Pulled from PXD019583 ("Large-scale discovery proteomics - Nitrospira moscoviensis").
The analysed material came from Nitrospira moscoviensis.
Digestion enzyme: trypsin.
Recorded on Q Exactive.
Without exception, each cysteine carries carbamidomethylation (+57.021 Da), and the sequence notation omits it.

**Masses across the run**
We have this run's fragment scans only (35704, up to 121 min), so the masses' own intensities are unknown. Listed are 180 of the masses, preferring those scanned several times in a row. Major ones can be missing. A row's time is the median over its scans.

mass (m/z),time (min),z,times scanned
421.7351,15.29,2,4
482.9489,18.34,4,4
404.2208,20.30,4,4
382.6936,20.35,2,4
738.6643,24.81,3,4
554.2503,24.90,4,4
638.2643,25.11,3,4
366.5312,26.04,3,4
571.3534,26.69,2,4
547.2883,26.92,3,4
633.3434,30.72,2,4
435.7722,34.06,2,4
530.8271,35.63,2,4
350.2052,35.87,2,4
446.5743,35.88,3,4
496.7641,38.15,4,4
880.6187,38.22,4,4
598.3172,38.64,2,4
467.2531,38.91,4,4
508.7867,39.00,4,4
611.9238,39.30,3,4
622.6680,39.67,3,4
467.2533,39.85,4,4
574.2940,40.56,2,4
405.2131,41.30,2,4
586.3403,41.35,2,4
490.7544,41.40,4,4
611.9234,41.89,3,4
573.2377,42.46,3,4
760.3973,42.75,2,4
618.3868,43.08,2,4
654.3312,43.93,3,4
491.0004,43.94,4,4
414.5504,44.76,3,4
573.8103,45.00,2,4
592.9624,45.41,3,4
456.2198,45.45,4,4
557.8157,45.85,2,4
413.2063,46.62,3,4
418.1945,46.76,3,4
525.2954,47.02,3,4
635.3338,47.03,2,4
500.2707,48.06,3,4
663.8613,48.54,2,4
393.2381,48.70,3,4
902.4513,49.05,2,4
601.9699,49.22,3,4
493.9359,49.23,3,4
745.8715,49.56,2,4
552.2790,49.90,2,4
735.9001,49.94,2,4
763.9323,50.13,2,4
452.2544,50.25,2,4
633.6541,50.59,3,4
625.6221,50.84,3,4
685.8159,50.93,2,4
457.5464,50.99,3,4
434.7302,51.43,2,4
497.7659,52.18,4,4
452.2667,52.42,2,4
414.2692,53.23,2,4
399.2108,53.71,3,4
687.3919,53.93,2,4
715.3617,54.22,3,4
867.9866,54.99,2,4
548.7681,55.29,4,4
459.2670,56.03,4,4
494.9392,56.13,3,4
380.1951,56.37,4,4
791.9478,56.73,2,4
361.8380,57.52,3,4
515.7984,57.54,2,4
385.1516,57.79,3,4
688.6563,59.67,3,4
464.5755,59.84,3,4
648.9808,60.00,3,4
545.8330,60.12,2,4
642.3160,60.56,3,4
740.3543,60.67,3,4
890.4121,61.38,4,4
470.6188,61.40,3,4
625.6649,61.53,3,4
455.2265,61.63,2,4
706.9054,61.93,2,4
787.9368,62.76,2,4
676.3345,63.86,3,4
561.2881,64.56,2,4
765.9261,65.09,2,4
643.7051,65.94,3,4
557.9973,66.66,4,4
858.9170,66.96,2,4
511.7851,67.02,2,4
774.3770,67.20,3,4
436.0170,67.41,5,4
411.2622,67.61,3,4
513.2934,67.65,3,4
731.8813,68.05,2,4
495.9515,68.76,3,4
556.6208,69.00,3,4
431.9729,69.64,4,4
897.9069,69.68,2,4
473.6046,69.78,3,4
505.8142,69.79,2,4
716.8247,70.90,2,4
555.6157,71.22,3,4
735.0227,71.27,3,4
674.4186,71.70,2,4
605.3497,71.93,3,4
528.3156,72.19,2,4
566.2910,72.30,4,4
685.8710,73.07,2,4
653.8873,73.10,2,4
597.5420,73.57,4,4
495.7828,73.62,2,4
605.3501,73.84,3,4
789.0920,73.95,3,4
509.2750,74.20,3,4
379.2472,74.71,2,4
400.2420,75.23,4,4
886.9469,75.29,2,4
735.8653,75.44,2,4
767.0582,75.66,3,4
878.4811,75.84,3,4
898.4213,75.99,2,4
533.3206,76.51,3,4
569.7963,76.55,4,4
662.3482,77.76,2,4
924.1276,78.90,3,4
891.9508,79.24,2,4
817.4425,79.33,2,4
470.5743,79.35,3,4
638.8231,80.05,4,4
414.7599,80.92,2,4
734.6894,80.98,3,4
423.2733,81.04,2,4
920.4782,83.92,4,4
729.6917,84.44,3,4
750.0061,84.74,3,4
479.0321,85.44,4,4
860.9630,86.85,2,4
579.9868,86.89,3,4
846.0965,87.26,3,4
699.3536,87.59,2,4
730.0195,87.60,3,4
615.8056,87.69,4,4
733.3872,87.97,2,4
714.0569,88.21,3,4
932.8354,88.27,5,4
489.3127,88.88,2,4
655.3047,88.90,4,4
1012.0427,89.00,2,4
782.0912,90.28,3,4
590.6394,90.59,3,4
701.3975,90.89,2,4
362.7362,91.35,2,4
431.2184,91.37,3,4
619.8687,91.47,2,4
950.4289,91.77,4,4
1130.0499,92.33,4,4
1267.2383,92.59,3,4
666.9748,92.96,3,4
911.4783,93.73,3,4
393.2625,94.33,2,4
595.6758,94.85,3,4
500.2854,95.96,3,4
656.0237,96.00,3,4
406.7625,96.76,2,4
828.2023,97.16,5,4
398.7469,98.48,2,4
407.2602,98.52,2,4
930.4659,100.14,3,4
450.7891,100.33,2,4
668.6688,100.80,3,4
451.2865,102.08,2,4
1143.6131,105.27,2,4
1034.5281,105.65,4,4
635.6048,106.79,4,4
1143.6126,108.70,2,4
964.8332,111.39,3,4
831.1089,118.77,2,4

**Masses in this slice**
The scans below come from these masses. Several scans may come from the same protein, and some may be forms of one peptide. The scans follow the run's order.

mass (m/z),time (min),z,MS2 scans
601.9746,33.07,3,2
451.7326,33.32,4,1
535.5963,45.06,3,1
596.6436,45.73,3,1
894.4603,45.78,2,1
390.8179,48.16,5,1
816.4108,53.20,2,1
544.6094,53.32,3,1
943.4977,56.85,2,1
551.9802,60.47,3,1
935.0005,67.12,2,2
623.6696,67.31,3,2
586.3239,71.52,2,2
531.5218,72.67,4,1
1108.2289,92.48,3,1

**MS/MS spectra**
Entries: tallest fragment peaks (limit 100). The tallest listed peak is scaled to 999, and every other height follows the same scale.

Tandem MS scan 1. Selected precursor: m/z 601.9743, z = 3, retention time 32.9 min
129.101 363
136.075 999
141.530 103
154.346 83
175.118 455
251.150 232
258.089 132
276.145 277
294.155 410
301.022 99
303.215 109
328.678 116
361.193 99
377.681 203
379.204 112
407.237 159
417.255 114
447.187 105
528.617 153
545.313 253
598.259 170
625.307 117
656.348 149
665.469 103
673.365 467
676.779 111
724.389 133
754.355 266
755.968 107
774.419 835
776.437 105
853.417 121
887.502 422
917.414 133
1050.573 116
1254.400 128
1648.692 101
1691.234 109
Peptide call: GVHLAM(ox)EYLTQQNKR, 99%
Source protein: Glutamate synthase [NADPH] small chain (gltD, A0A0K2GGQ9)
Peaks accounted for:
a(2)	129.101
imm. Y	136.075
y(1)	175.118
int(HL)	251.150
b(3)-H2O	276.145
b(3)	294.155
y(2)	303.215
y(5)-NH3++	328.678
b(7)++	377.681
y(6)-NH3++	379.204
b(4)	407.237
y(3)	417.255
y(4)	545.313
b(6)	625.307
y(5)-NH3	656.348
y(5)	673.365
b(7)	754.355
y(6)	774.419
b(8)-CH4SO	853.417
y(7)	887.502
b(8)	917.414
y(8)	1050.573

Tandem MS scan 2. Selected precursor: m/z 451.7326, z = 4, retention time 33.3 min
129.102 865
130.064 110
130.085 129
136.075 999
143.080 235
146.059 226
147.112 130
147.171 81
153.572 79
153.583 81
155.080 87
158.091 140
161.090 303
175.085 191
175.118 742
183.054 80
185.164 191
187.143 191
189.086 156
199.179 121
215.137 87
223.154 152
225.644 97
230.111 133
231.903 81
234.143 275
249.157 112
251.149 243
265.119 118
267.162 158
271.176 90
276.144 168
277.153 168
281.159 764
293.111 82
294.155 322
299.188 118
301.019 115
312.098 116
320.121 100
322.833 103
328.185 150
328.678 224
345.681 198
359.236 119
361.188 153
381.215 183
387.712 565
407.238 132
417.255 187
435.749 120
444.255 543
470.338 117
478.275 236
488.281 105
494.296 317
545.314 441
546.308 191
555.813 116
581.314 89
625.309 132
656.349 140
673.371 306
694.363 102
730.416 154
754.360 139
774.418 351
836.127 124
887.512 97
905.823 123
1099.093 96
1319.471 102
Same neutral mass as scan 1, at another charge and at about the same time. The peaks in common include that scan's b(3), b(4), b(6), y(1), y(3), y(4), y(5) and y(6).
Peptide call: GVHLAM(ox)EYLTQQNKR, 99%
Source protein: Glutamate synthase [NADPH] small chain (gltD, A0A0K2GGQ9)
Peaks accounted for:
a(2)	129.102
imm. Y	136.075
y(1)-NH3	158.091
y(1)	175.118
int(LT-CO)	187.143
int(LT)	215.137
int(HL-CO)	223.154
int(TQ)	230.111
int(YL-CO)	249.157
int(HL)	251.149
int(EY-CO)	265.119
b(3)-H2O	276.144
int(YL)	277.153
int(EY)	293.111
b(3)	294.155
y(5)-NH3++	328.678
y(6)++	387.712
b(4)	407.238
y(3)	417.255
y(7)++	444.255
b(5)	478.275
y(4)	545.314
b(6)	625.309
y(5)-NH3	656.349
y(5)	673.371
y(6)	774.418

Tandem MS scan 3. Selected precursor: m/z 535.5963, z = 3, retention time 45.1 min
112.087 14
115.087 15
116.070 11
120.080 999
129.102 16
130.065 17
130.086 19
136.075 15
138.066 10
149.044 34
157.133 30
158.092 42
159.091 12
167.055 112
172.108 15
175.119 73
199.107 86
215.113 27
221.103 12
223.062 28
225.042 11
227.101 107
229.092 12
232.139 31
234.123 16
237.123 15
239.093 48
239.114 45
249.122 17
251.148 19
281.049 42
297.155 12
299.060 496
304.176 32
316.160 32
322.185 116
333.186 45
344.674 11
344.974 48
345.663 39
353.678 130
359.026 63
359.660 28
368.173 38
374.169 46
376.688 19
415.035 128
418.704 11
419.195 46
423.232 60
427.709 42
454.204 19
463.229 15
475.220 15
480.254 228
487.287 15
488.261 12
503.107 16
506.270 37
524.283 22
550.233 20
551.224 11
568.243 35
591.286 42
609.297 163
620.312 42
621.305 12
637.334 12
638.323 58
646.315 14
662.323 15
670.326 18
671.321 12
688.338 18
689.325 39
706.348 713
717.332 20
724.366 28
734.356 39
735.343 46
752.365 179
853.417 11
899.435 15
Peptide call: ALHTTNNFPEFTGR, 99%
Source protein: Glutamate synthase [NADPH] small chain (gltD, A0A0K2GGQ9)
Peaks accounted for:
imm. R-NH3	112.087
imm. F	120.080
a(2)	157.133
y(1)-NH3	158.092
y(1)	175.119
int(PE-CO)	199.107
y(2)-NH3	215.113
int(HT-H2O)	221.103
int(PE)	227.101
int(NN)	229.092
y(2)	232.139
int(HT)	239.114
int(FT)	249.122
int(LH)	251.148
b(3)-H2O	304.176
y(3)-NH3	316.160
b(3)	322.185
y(3)	333.186
y(6)-H2O++	344.674
y(6)++	353.678
b(7)-NH3++	368.173
int(FPE)	374.169
b(7)++	376.688
b(4)	423.232
int(HTTN)	454.204
y(4)-NH3	463.229
int(PEFT)	475.220
y(4)	480.254
b(5)-H2O	506.270
b(5)	524.283
y(5)-H2O	591.286
y(5)	609.297
b(6)-H2O	620.312
b(6)	638.323
y(6)-H2O	688.338
y(6)-NH3	689.325
y(6)	706.348
a(7)	724.366
b(7)-H2O	734.356
b(7)-NH3	735.343
b(7)	752.365
y(7)	853.417
b(8)	899.435

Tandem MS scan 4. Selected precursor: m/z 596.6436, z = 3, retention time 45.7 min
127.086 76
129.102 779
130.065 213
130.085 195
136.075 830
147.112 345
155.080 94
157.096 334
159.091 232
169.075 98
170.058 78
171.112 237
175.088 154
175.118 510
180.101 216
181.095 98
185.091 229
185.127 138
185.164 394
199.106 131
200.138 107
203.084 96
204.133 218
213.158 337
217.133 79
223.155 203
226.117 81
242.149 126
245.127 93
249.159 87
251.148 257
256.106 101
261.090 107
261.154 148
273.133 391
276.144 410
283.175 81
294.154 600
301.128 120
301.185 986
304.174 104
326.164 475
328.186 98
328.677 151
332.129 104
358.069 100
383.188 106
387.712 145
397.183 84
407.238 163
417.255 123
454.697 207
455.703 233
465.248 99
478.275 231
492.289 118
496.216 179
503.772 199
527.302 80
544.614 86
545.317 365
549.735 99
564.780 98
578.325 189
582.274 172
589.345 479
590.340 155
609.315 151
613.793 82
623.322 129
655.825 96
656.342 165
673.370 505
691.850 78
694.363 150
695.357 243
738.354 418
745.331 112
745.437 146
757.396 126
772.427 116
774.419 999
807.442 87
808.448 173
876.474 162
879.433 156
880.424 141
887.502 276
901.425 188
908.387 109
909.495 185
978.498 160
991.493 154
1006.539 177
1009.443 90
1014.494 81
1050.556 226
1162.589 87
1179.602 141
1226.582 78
Compared with scan 1, the neutral mass is about 15.99 Da lighter. Recurring here: that scan's b(4), y(1), y(3), y(4), y(5), y(6), y(7) and y(8). Shifted by that mass: that scan's b(6) to 609.315, b(7) to 738.354, b(8) to 901.425.
Peptide call: GVHLAMEYLTQQNKR, 99%
Source protein: Glutamate synthase [NADPH] small chain (gltD, A0A0K2GGQ9)
Peaks accounted for:
a(2)	129.102
imm. Y	136.075
b(2)	157.096
y(1)	175.118
b(3)-H2O	276.144
b(3)	294.154
y(5)-NH3++	328.677
y(6)++	387.712
b(4)	407.238
y(3)	417.255
b(5)	478.275
y(4)-H2O	527.302
y(13)+++	544.614
y(4)	545.317
b(6)	609.315
b(11)-NH3++	613.793
y(10)++	655.825
y(5)-NH3	656.342
y(5)	673.370
b(7)	738.354
y(6)-NH3	757.396
y(6)	774.419
y(7)	887.502
b(8)	901.425
b(9)	1014.494
y(8)	1050.556
y(9)-NH3	1162.589
y(9)	1179.602
b(11)-NH3	1226.582

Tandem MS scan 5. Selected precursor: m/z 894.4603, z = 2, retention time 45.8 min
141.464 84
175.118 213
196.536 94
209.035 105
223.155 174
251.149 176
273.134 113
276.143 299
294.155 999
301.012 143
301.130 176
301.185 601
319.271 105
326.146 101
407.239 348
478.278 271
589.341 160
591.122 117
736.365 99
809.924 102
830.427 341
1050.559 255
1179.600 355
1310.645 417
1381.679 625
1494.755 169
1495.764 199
Same neutral mass as scan 4, at another charge and at about the same time. The peaks in common include scan 4's b(3), b(4), b(5), y(1), y(8) and y(9).
Peptide call: GVHLAMEYLTQQNKR, 90%
Source protein: Glutamate synthase [NADPH] small chain (gltD, A0A0K2GGQ9)
Peaks accounted for:
y(1)	175.118
int(HL-CO)	223.155
int(HL)	251.149
b(3)-H2O	276.143
b(3)	294.155
b(4)	407.239
b(5)	478.278
y(8)	1050.559
y(9)	1179.600
y(10)	1310.645
y(11)	1381.679
y(12)	1494.755
y(12) iso1	1495.764

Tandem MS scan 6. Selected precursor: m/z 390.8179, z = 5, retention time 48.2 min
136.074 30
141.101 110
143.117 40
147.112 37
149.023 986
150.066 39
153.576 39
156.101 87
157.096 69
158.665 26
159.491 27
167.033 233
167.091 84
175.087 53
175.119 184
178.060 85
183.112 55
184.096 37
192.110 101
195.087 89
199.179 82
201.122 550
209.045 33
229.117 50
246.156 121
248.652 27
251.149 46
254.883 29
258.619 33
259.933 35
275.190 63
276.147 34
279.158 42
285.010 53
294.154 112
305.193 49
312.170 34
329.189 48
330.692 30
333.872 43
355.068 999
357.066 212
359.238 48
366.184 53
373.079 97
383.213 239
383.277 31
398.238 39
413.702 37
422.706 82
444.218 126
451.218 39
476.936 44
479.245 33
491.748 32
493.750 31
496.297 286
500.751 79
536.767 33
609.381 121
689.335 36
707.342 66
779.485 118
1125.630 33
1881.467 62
Peptide call: DIVGHPSHATGVGLLLHAR, 99%
Source protein: Cell division protein FtsA (ftsA, A0A0K2G7Y0)
Peaks accounted for:
y(1)	175.119
y(3)++	192.110
a(2)	201.122
b(2)	229.117
y(2)	246.156
y(4)++	248.652
int(VGH)	294.154
y(5)++	305.193
y(3)-NH3	366.184
y(3)	383.213
y(14)+++	476.936
y(4)	496.297
y(5)	609.381
y(7)	779.485

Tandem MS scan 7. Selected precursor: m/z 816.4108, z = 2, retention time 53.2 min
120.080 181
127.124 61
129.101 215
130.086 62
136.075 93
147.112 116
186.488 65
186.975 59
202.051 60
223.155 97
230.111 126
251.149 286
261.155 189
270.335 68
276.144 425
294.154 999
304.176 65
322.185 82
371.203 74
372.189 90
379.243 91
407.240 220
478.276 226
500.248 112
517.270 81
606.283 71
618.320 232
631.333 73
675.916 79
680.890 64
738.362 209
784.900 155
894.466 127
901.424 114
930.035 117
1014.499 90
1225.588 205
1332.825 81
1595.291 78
Compared with scan 5, the neutral mass is about 156.10 Da lighter. The peaks in common include that scan's b(3), b(4) and b(5). Shifted by that mass: scan 5's y(8) to 894.466 (y(7) here), y(11) to 1225.588 (y(10) here).
Peptide call: GVHLAMEYLTQQNK, 99%
Source protein: Glutamate synthase [NADPH] small chain (gltD, A0A0K2GGQ9)
Peaks accounted for:
a(2)	129.101
y(1)-NH3	130.086
imm. Y	136.075
y(1)	147.112
int(HL-CO)	223.155
int(TQ)	230.111
int(HL)	251.149
y(2)	261.155
b(3)-H2O	276.144
b(3)	294.154
int(HLA)	322.185
y(3)-H2O	371.203
y(3)-NH3	372.189
a(4)	379.243
b(4)	407.240
b(5)	478.276
y(4)-NH3	500.248
y(4)	517.270
y(5)	618.320
b(7)	738.362
y(7)	894.466
b(8)	901.424
b(9)	1014.499
y(10)	1225.588

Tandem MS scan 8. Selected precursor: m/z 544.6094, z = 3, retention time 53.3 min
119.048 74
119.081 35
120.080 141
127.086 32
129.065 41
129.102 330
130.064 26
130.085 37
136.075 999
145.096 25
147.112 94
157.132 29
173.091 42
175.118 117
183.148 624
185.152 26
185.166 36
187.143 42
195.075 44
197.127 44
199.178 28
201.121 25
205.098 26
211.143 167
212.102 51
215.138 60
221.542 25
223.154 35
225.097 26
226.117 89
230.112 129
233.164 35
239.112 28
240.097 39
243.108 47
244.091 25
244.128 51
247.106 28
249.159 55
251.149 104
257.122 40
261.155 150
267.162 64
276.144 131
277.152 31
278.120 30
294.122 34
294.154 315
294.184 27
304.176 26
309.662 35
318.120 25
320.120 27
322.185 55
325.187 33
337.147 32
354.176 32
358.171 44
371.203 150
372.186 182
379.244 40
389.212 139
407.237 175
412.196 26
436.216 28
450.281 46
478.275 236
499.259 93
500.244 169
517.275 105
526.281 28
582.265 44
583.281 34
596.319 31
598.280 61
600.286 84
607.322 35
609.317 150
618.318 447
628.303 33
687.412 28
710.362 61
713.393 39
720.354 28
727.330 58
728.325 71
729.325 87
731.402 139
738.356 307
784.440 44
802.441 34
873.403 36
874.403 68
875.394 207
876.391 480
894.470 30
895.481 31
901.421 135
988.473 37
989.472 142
The same neutral mass as scan 7, in a different charge state and at about the same time. Recurring here: that scan's b(5), b(7), b(8), y(1), y(2), y(4), y(5) and y(7).
Peptide call: GVHLAMEYLTQQNK, 99%
Source protein: Glutamate synthase [NADPH] small chain (gltD, A0A0K2GGQ9)
Peaks accounted for:
a(2)	129.102
y(1)-NH3	130.085
imm. Y	136.075
y(1)	147.112
int(LT-CO)	187.143
int(LT-H2O)	197.127
int(TQ-H2O)	212.102
int(LT)	215.138
int(HL-CO)	223.154
int(TQ)	230.112
int(QN)	243.108
y(2)-NH3	244.128
int(YL-CO)	249.159
int(HL)	251.149
int(QQ)	257.122
y(2)	261.155
b(3)-H2O	276.144
int(YL)	277.152
b(3)	294.154
y(5)++	309.662
int(HLA)	322.185
int(TQQ)	358.171
y(3)-H2O	371.203
y(3)-NH3	372.186
a(4)	379.244
y(3)	389.212
b(4)	407.237
a(5)	450.281
b(5)	478.275
y(4)-H2O	499.259
y(4)-NH3	500.244
y(4)	517.275
b(6)	609.317
y(5)	618.318
a(7)	710.362
y(6)-H2O	713.393
b(7)-H2O	720.354
y(6)	731.402
b(7)	738.356
y(7)	894.470
y(7) iso1	895.481
b(8)	901.421

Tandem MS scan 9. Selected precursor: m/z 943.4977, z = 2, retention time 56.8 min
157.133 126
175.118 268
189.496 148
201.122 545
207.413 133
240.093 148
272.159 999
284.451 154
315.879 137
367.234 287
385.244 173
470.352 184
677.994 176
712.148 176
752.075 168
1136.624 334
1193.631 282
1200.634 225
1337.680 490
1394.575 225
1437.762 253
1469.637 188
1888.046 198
Peptide call: TVAIVGSGPAGM(ox)AAAQQLAR isolated at M+1, 90%
Source protein: Glutamate synthase [NADPH] small chain (gltD, A0A0K2GGQ9)
Peaks accounted for:
y(1)	175.118
b(2)	201.122
b(3)	272.159
b(4)-H2O	367.234
b(4)	385.244
y(13)-CH4SO	1193.631
y(15)-CH4SO	1337.680

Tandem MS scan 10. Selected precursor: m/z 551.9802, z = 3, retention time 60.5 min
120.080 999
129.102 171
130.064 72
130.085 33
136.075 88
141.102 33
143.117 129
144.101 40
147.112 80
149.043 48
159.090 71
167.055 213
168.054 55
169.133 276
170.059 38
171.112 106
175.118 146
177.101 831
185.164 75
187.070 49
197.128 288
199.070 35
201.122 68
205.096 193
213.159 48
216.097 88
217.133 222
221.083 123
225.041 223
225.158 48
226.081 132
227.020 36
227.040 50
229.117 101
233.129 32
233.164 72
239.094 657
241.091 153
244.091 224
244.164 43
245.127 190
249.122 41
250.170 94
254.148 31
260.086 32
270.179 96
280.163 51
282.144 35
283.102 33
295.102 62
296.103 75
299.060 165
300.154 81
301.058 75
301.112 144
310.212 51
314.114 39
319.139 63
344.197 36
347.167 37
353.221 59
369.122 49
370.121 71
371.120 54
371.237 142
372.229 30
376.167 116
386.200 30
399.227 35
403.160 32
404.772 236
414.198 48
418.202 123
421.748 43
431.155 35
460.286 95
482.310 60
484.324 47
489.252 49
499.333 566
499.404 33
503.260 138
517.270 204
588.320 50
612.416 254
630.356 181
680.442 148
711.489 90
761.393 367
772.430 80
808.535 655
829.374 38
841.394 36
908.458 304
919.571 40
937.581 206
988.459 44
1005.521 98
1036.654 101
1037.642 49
Peptide call: GFNEGLVEPVLPVRK, 99%
Source protein: Glutamate synthase [NADPH] small chain (gltD, A0A0K2GGQ9)
Peaks accounted for:
imm. F	120.080
y(1)-H2O	129.102
y(1)-NH3	130.085
y(1)	147.112
a(2)	177.101
b(2)	205.096
y(4)++	250.170
int(GLV)	270.179
int(EGL-H2O)	282.144
int(NEG-H2O)	283.102
int(EGL)	300.154
int(NEG)	301.112
int(PVL)	310.212
b(3)	319.139
y(7)++	404.772
int(NEGL)	414.198
b(4)-NH3	431.155
y(8)-H2O++	460.286
y(4)-NH3	482.310
y(4)	499.333
y(5)	612.416
y(6)	711.489
y(7)	808.535
b(8)-NH3	829.374
y(8)-H2O	919.571
y(8)	937.581
y(9)	1036.654

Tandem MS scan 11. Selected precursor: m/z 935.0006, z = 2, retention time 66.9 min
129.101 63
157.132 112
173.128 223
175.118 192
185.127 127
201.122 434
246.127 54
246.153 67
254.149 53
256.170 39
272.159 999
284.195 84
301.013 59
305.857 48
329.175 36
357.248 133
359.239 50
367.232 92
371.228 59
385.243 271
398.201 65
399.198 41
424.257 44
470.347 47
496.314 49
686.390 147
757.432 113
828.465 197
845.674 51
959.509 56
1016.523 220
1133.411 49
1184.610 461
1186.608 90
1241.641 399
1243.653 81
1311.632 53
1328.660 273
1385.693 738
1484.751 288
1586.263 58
Peptide call: TVAIVGSGPAGMAAAQQLAR, 99%
Source protein: Glutamate synthase [NADPH] small chain (gltD, A0A0K2GGQ9)
Peaks accounted for:
int(AI-CO)	157.132
a(2)	173.128
y(1)	175.118
int(AI)	185.127
b(2)	201.122
y(2)	246.153
b(3)-H2O	254.149
b(3)	272.159
int(VAI)	284.195
a(4)	357.248
y(3)	359.239
b(4)-H2O	367.232
b(4)	385.243
int(AAQQ)	399.198
y(6)	686.390
y(7)	757.432
y(8)	828.465
y(9)	959.509
y(10)	1016.523
y(12)	1184.610
y(13)	1241.641
y(14)-NH3	1311.632
y(14)	1328.660
y(15)	1385.693
y(16)	1484.751

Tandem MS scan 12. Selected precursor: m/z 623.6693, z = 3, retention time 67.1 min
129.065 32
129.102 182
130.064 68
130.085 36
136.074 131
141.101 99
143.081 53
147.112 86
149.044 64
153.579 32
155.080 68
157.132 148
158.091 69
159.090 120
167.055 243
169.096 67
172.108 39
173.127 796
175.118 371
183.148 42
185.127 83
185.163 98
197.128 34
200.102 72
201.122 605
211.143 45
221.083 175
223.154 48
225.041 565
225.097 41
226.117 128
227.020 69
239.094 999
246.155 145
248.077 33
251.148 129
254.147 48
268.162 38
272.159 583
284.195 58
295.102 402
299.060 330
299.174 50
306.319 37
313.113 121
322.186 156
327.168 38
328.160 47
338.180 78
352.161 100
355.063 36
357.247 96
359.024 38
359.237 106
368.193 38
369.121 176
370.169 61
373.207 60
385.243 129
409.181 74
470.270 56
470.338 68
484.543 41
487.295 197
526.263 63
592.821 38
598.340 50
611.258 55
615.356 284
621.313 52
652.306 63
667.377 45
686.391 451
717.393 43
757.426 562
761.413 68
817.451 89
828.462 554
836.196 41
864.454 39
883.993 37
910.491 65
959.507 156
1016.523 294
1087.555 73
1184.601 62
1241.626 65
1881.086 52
The same neutral mass as scan 11, in a different charge state and at about the same time. Shared peaks include that scan's y(3), y(6), y(7), y(8), y(9), y(10), y(12) and y(13).
Peptide call: TVAIVGSGPAGMAAAQQLAR, 99%
Source protein: Glutamate synthase [NADPH] small chain (gltD, A0A0K2GGQ9)
Peaks accounted for:
int(AG)	129.065
int(PA-CO)	141.101
int(AA)	143.081
int(GP)	155.080
int(AI-CO)	157.132
y(1)-NH3	158.091
int(PA)	169.096
int(AQ-CO)	172.108
a(2)	173.127
y(1)	175.118
int(AI)	185.127
int(AQ)	200.102
b(2)	201.122
int(GPA)	226.117
y(2)	246.155
b(3)-H2O	254.147
b(3)	272.159
int(VAI)	284.195
int(AQQ)	328.160
a(4)	357.247
y(3)	359.237
b(4)	385.243
y(4)-NH3	470.270
y(4)	487.295
y(5)	615.356
y(13)++	621.313
b(8)-H2O	667.377
y(6)	686.391
y(7)	757.426
y(8)	828.462
b(11)	910.491
y(9)	959.507
y(10)	1016.523
y(11)	1087.555
y(12)	1184.601
y(13)	1241.626

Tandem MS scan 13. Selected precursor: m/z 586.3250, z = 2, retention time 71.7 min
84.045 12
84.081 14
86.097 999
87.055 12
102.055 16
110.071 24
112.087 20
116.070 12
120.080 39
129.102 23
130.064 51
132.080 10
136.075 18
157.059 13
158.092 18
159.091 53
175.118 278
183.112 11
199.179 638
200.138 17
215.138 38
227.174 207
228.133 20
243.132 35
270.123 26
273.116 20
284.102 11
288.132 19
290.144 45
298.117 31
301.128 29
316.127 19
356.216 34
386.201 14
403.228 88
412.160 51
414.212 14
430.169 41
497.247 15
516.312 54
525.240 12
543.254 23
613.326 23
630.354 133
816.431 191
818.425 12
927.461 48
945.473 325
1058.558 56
Peptide call: IIEWNIIDR, 99%
Source protein: Glutamate synthase [NADPH] small chain (gltD, A0A0K2GGQ9)
Peaks accounted for:
imm. E-H2O	84.045
imm. L/I	86.097
imm. N	87.055
imm. E	102.055
imm. R-NH3	112.087
y(1)-NH3	158.092
imm. W	159.091
y(1)	175.118
a(2)	199.179
int(NI-CO)	200.138
int(IE-CO)	215.138
b(2)	227.174
int(NI)	228.133
int(IE)	243.132
y(2)-NH3	273.116
int(EW-CO)	288.132
y(2)	290.144
int(EW-H2O)	298.117
int(WN)	301.128
int(EW)	316.127
b(3)	356.216
y(3)-NH3	386.201
y(3)	403.228
int(EWN-H2O)	412.160
int(WNI)	414.212
int(EWN)	430.169
y(4)	516.312
int(IEWN)	543.254
y(5)-NH3	613.326
y(5)	630.354
y(6)	816.431
y(7)-H2O	927.461
y(7)	945.473
y(8)	1058.558

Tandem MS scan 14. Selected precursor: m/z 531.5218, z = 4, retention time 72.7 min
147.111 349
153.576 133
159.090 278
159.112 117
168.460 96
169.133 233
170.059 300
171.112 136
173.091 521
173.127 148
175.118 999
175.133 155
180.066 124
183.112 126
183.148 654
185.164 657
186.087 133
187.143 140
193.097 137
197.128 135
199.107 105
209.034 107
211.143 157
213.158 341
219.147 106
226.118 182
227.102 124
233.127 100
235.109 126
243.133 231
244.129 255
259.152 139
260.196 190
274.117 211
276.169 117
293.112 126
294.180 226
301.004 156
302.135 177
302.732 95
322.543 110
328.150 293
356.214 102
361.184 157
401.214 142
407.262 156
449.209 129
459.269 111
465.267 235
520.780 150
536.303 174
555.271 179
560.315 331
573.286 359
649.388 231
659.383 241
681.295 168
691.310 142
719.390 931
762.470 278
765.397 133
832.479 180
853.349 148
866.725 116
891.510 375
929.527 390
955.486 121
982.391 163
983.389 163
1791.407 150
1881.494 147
Peptide call: VLDWKEMYEPISEDKLK, 90%
Source protein: Glutamate synthase [NADPH] small chain (gltD, A0A0K2GGQ9)
Peaks accounted for:
y(1)	147.111
imm. W	159.090
a(2)	185.164
b(2)	213.158
y(2)	260.196
y(8)++	465.267
y(9)-H2O++	520.780
y(6)	719.390
y(7)	832.479
y(8)	929.527

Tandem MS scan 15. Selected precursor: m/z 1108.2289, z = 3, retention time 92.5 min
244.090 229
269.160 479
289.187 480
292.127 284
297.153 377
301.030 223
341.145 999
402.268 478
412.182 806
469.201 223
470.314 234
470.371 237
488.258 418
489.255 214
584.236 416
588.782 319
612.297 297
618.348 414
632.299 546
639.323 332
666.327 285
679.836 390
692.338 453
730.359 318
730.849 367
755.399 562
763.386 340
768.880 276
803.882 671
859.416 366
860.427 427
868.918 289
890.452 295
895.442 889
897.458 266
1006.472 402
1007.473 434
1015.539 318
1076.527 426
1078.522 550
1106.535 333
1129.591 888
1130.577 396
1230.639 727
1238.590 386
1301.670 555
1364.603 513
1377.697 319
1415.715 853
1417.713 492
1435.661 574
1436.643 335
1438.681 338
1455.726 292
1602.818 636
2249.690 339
Peptide call: APGADGADVTIHGTITELSVNATGGFLHTDLAAK isolated at M+2, 90%
Source protein: Lipoprotein (NITMOv2_4015, A0A0K2GHT1)
Peaks accounted for:
int(GAD)	244.090
a(4)	269.160
y(3)	289.187
b(4)	297.153
int(PGAD)	341.145
y(4)	402.268
b(5)	412.182
b(6)	469.201
y(6)	618.348
b(14)++	632.299
b(15)-H2O++	679.836
b(16)-H2O++	730.359
y(7)	755.399
b(17)++	803.882
b(18)++	860.427
y(9)	1015.539
y(11)	1129.591
y(12)	1230.639
y(13)	1301.670
y(14)	1415.715
y(28)-H2O++	1417.713

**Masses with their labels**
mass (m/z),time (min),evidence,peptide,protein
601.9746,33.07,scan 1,GVHLAM(ox)EYLTQQNKR,gltD
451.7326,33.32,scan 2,GVHLAM(ox)EYLTQQNKR,gltD
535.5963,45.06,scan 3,ALHTTNNFPEFTGR,gltD
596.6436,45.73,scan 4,GVHLAMEYLTQQNKR,gltD
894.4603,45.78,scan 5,GVHLAMEYLTQQNKR,gltD
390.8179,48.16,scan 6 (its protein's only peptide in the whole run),DIVGHPSHATGVGLLLHAR,ftsA (rests on one peptide)
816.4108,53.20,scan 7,GVHLAMEYLTQQNK,gltD
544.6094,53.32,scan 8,GVHLAMEYLTQQNK,gltD
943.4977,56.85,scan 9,TVAIVGSGPAGM(ox)AAAQQLAR isolated at M+1,gltD
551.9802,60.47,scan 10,GFNEGLVEPVLPVRK,gltD
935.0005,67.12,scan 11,TVAIVGSGPAGMAAAQQLAR,gltD
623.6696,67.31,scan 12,TVAIVGSGPAGMAAAQQLAR,gltD
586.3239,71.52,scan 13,IIEWNIIDR,gltD
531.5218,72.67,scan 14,VLDWKEMYEPISEDKLK,gltD
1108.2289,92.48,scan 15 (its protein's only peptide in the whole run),APGADGADVTIHGTITELSVNATGGFLHTDLAAK isolated at M+2,Lipoprotein (A0A0K2GHT1) (rests on one peptide)

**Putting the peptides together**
- Scans 1, 2, 3, 4, 5, 7, 8, 9, 10, 11, 12, 13 and 14: 7 peptides of Glutamate synthase [NADPH] small chain (gltD, A0A0K2GGQ9). These scans cover residues 24-40, 84-97, 120-143, 147-166 and 255-269 of its 478 residues.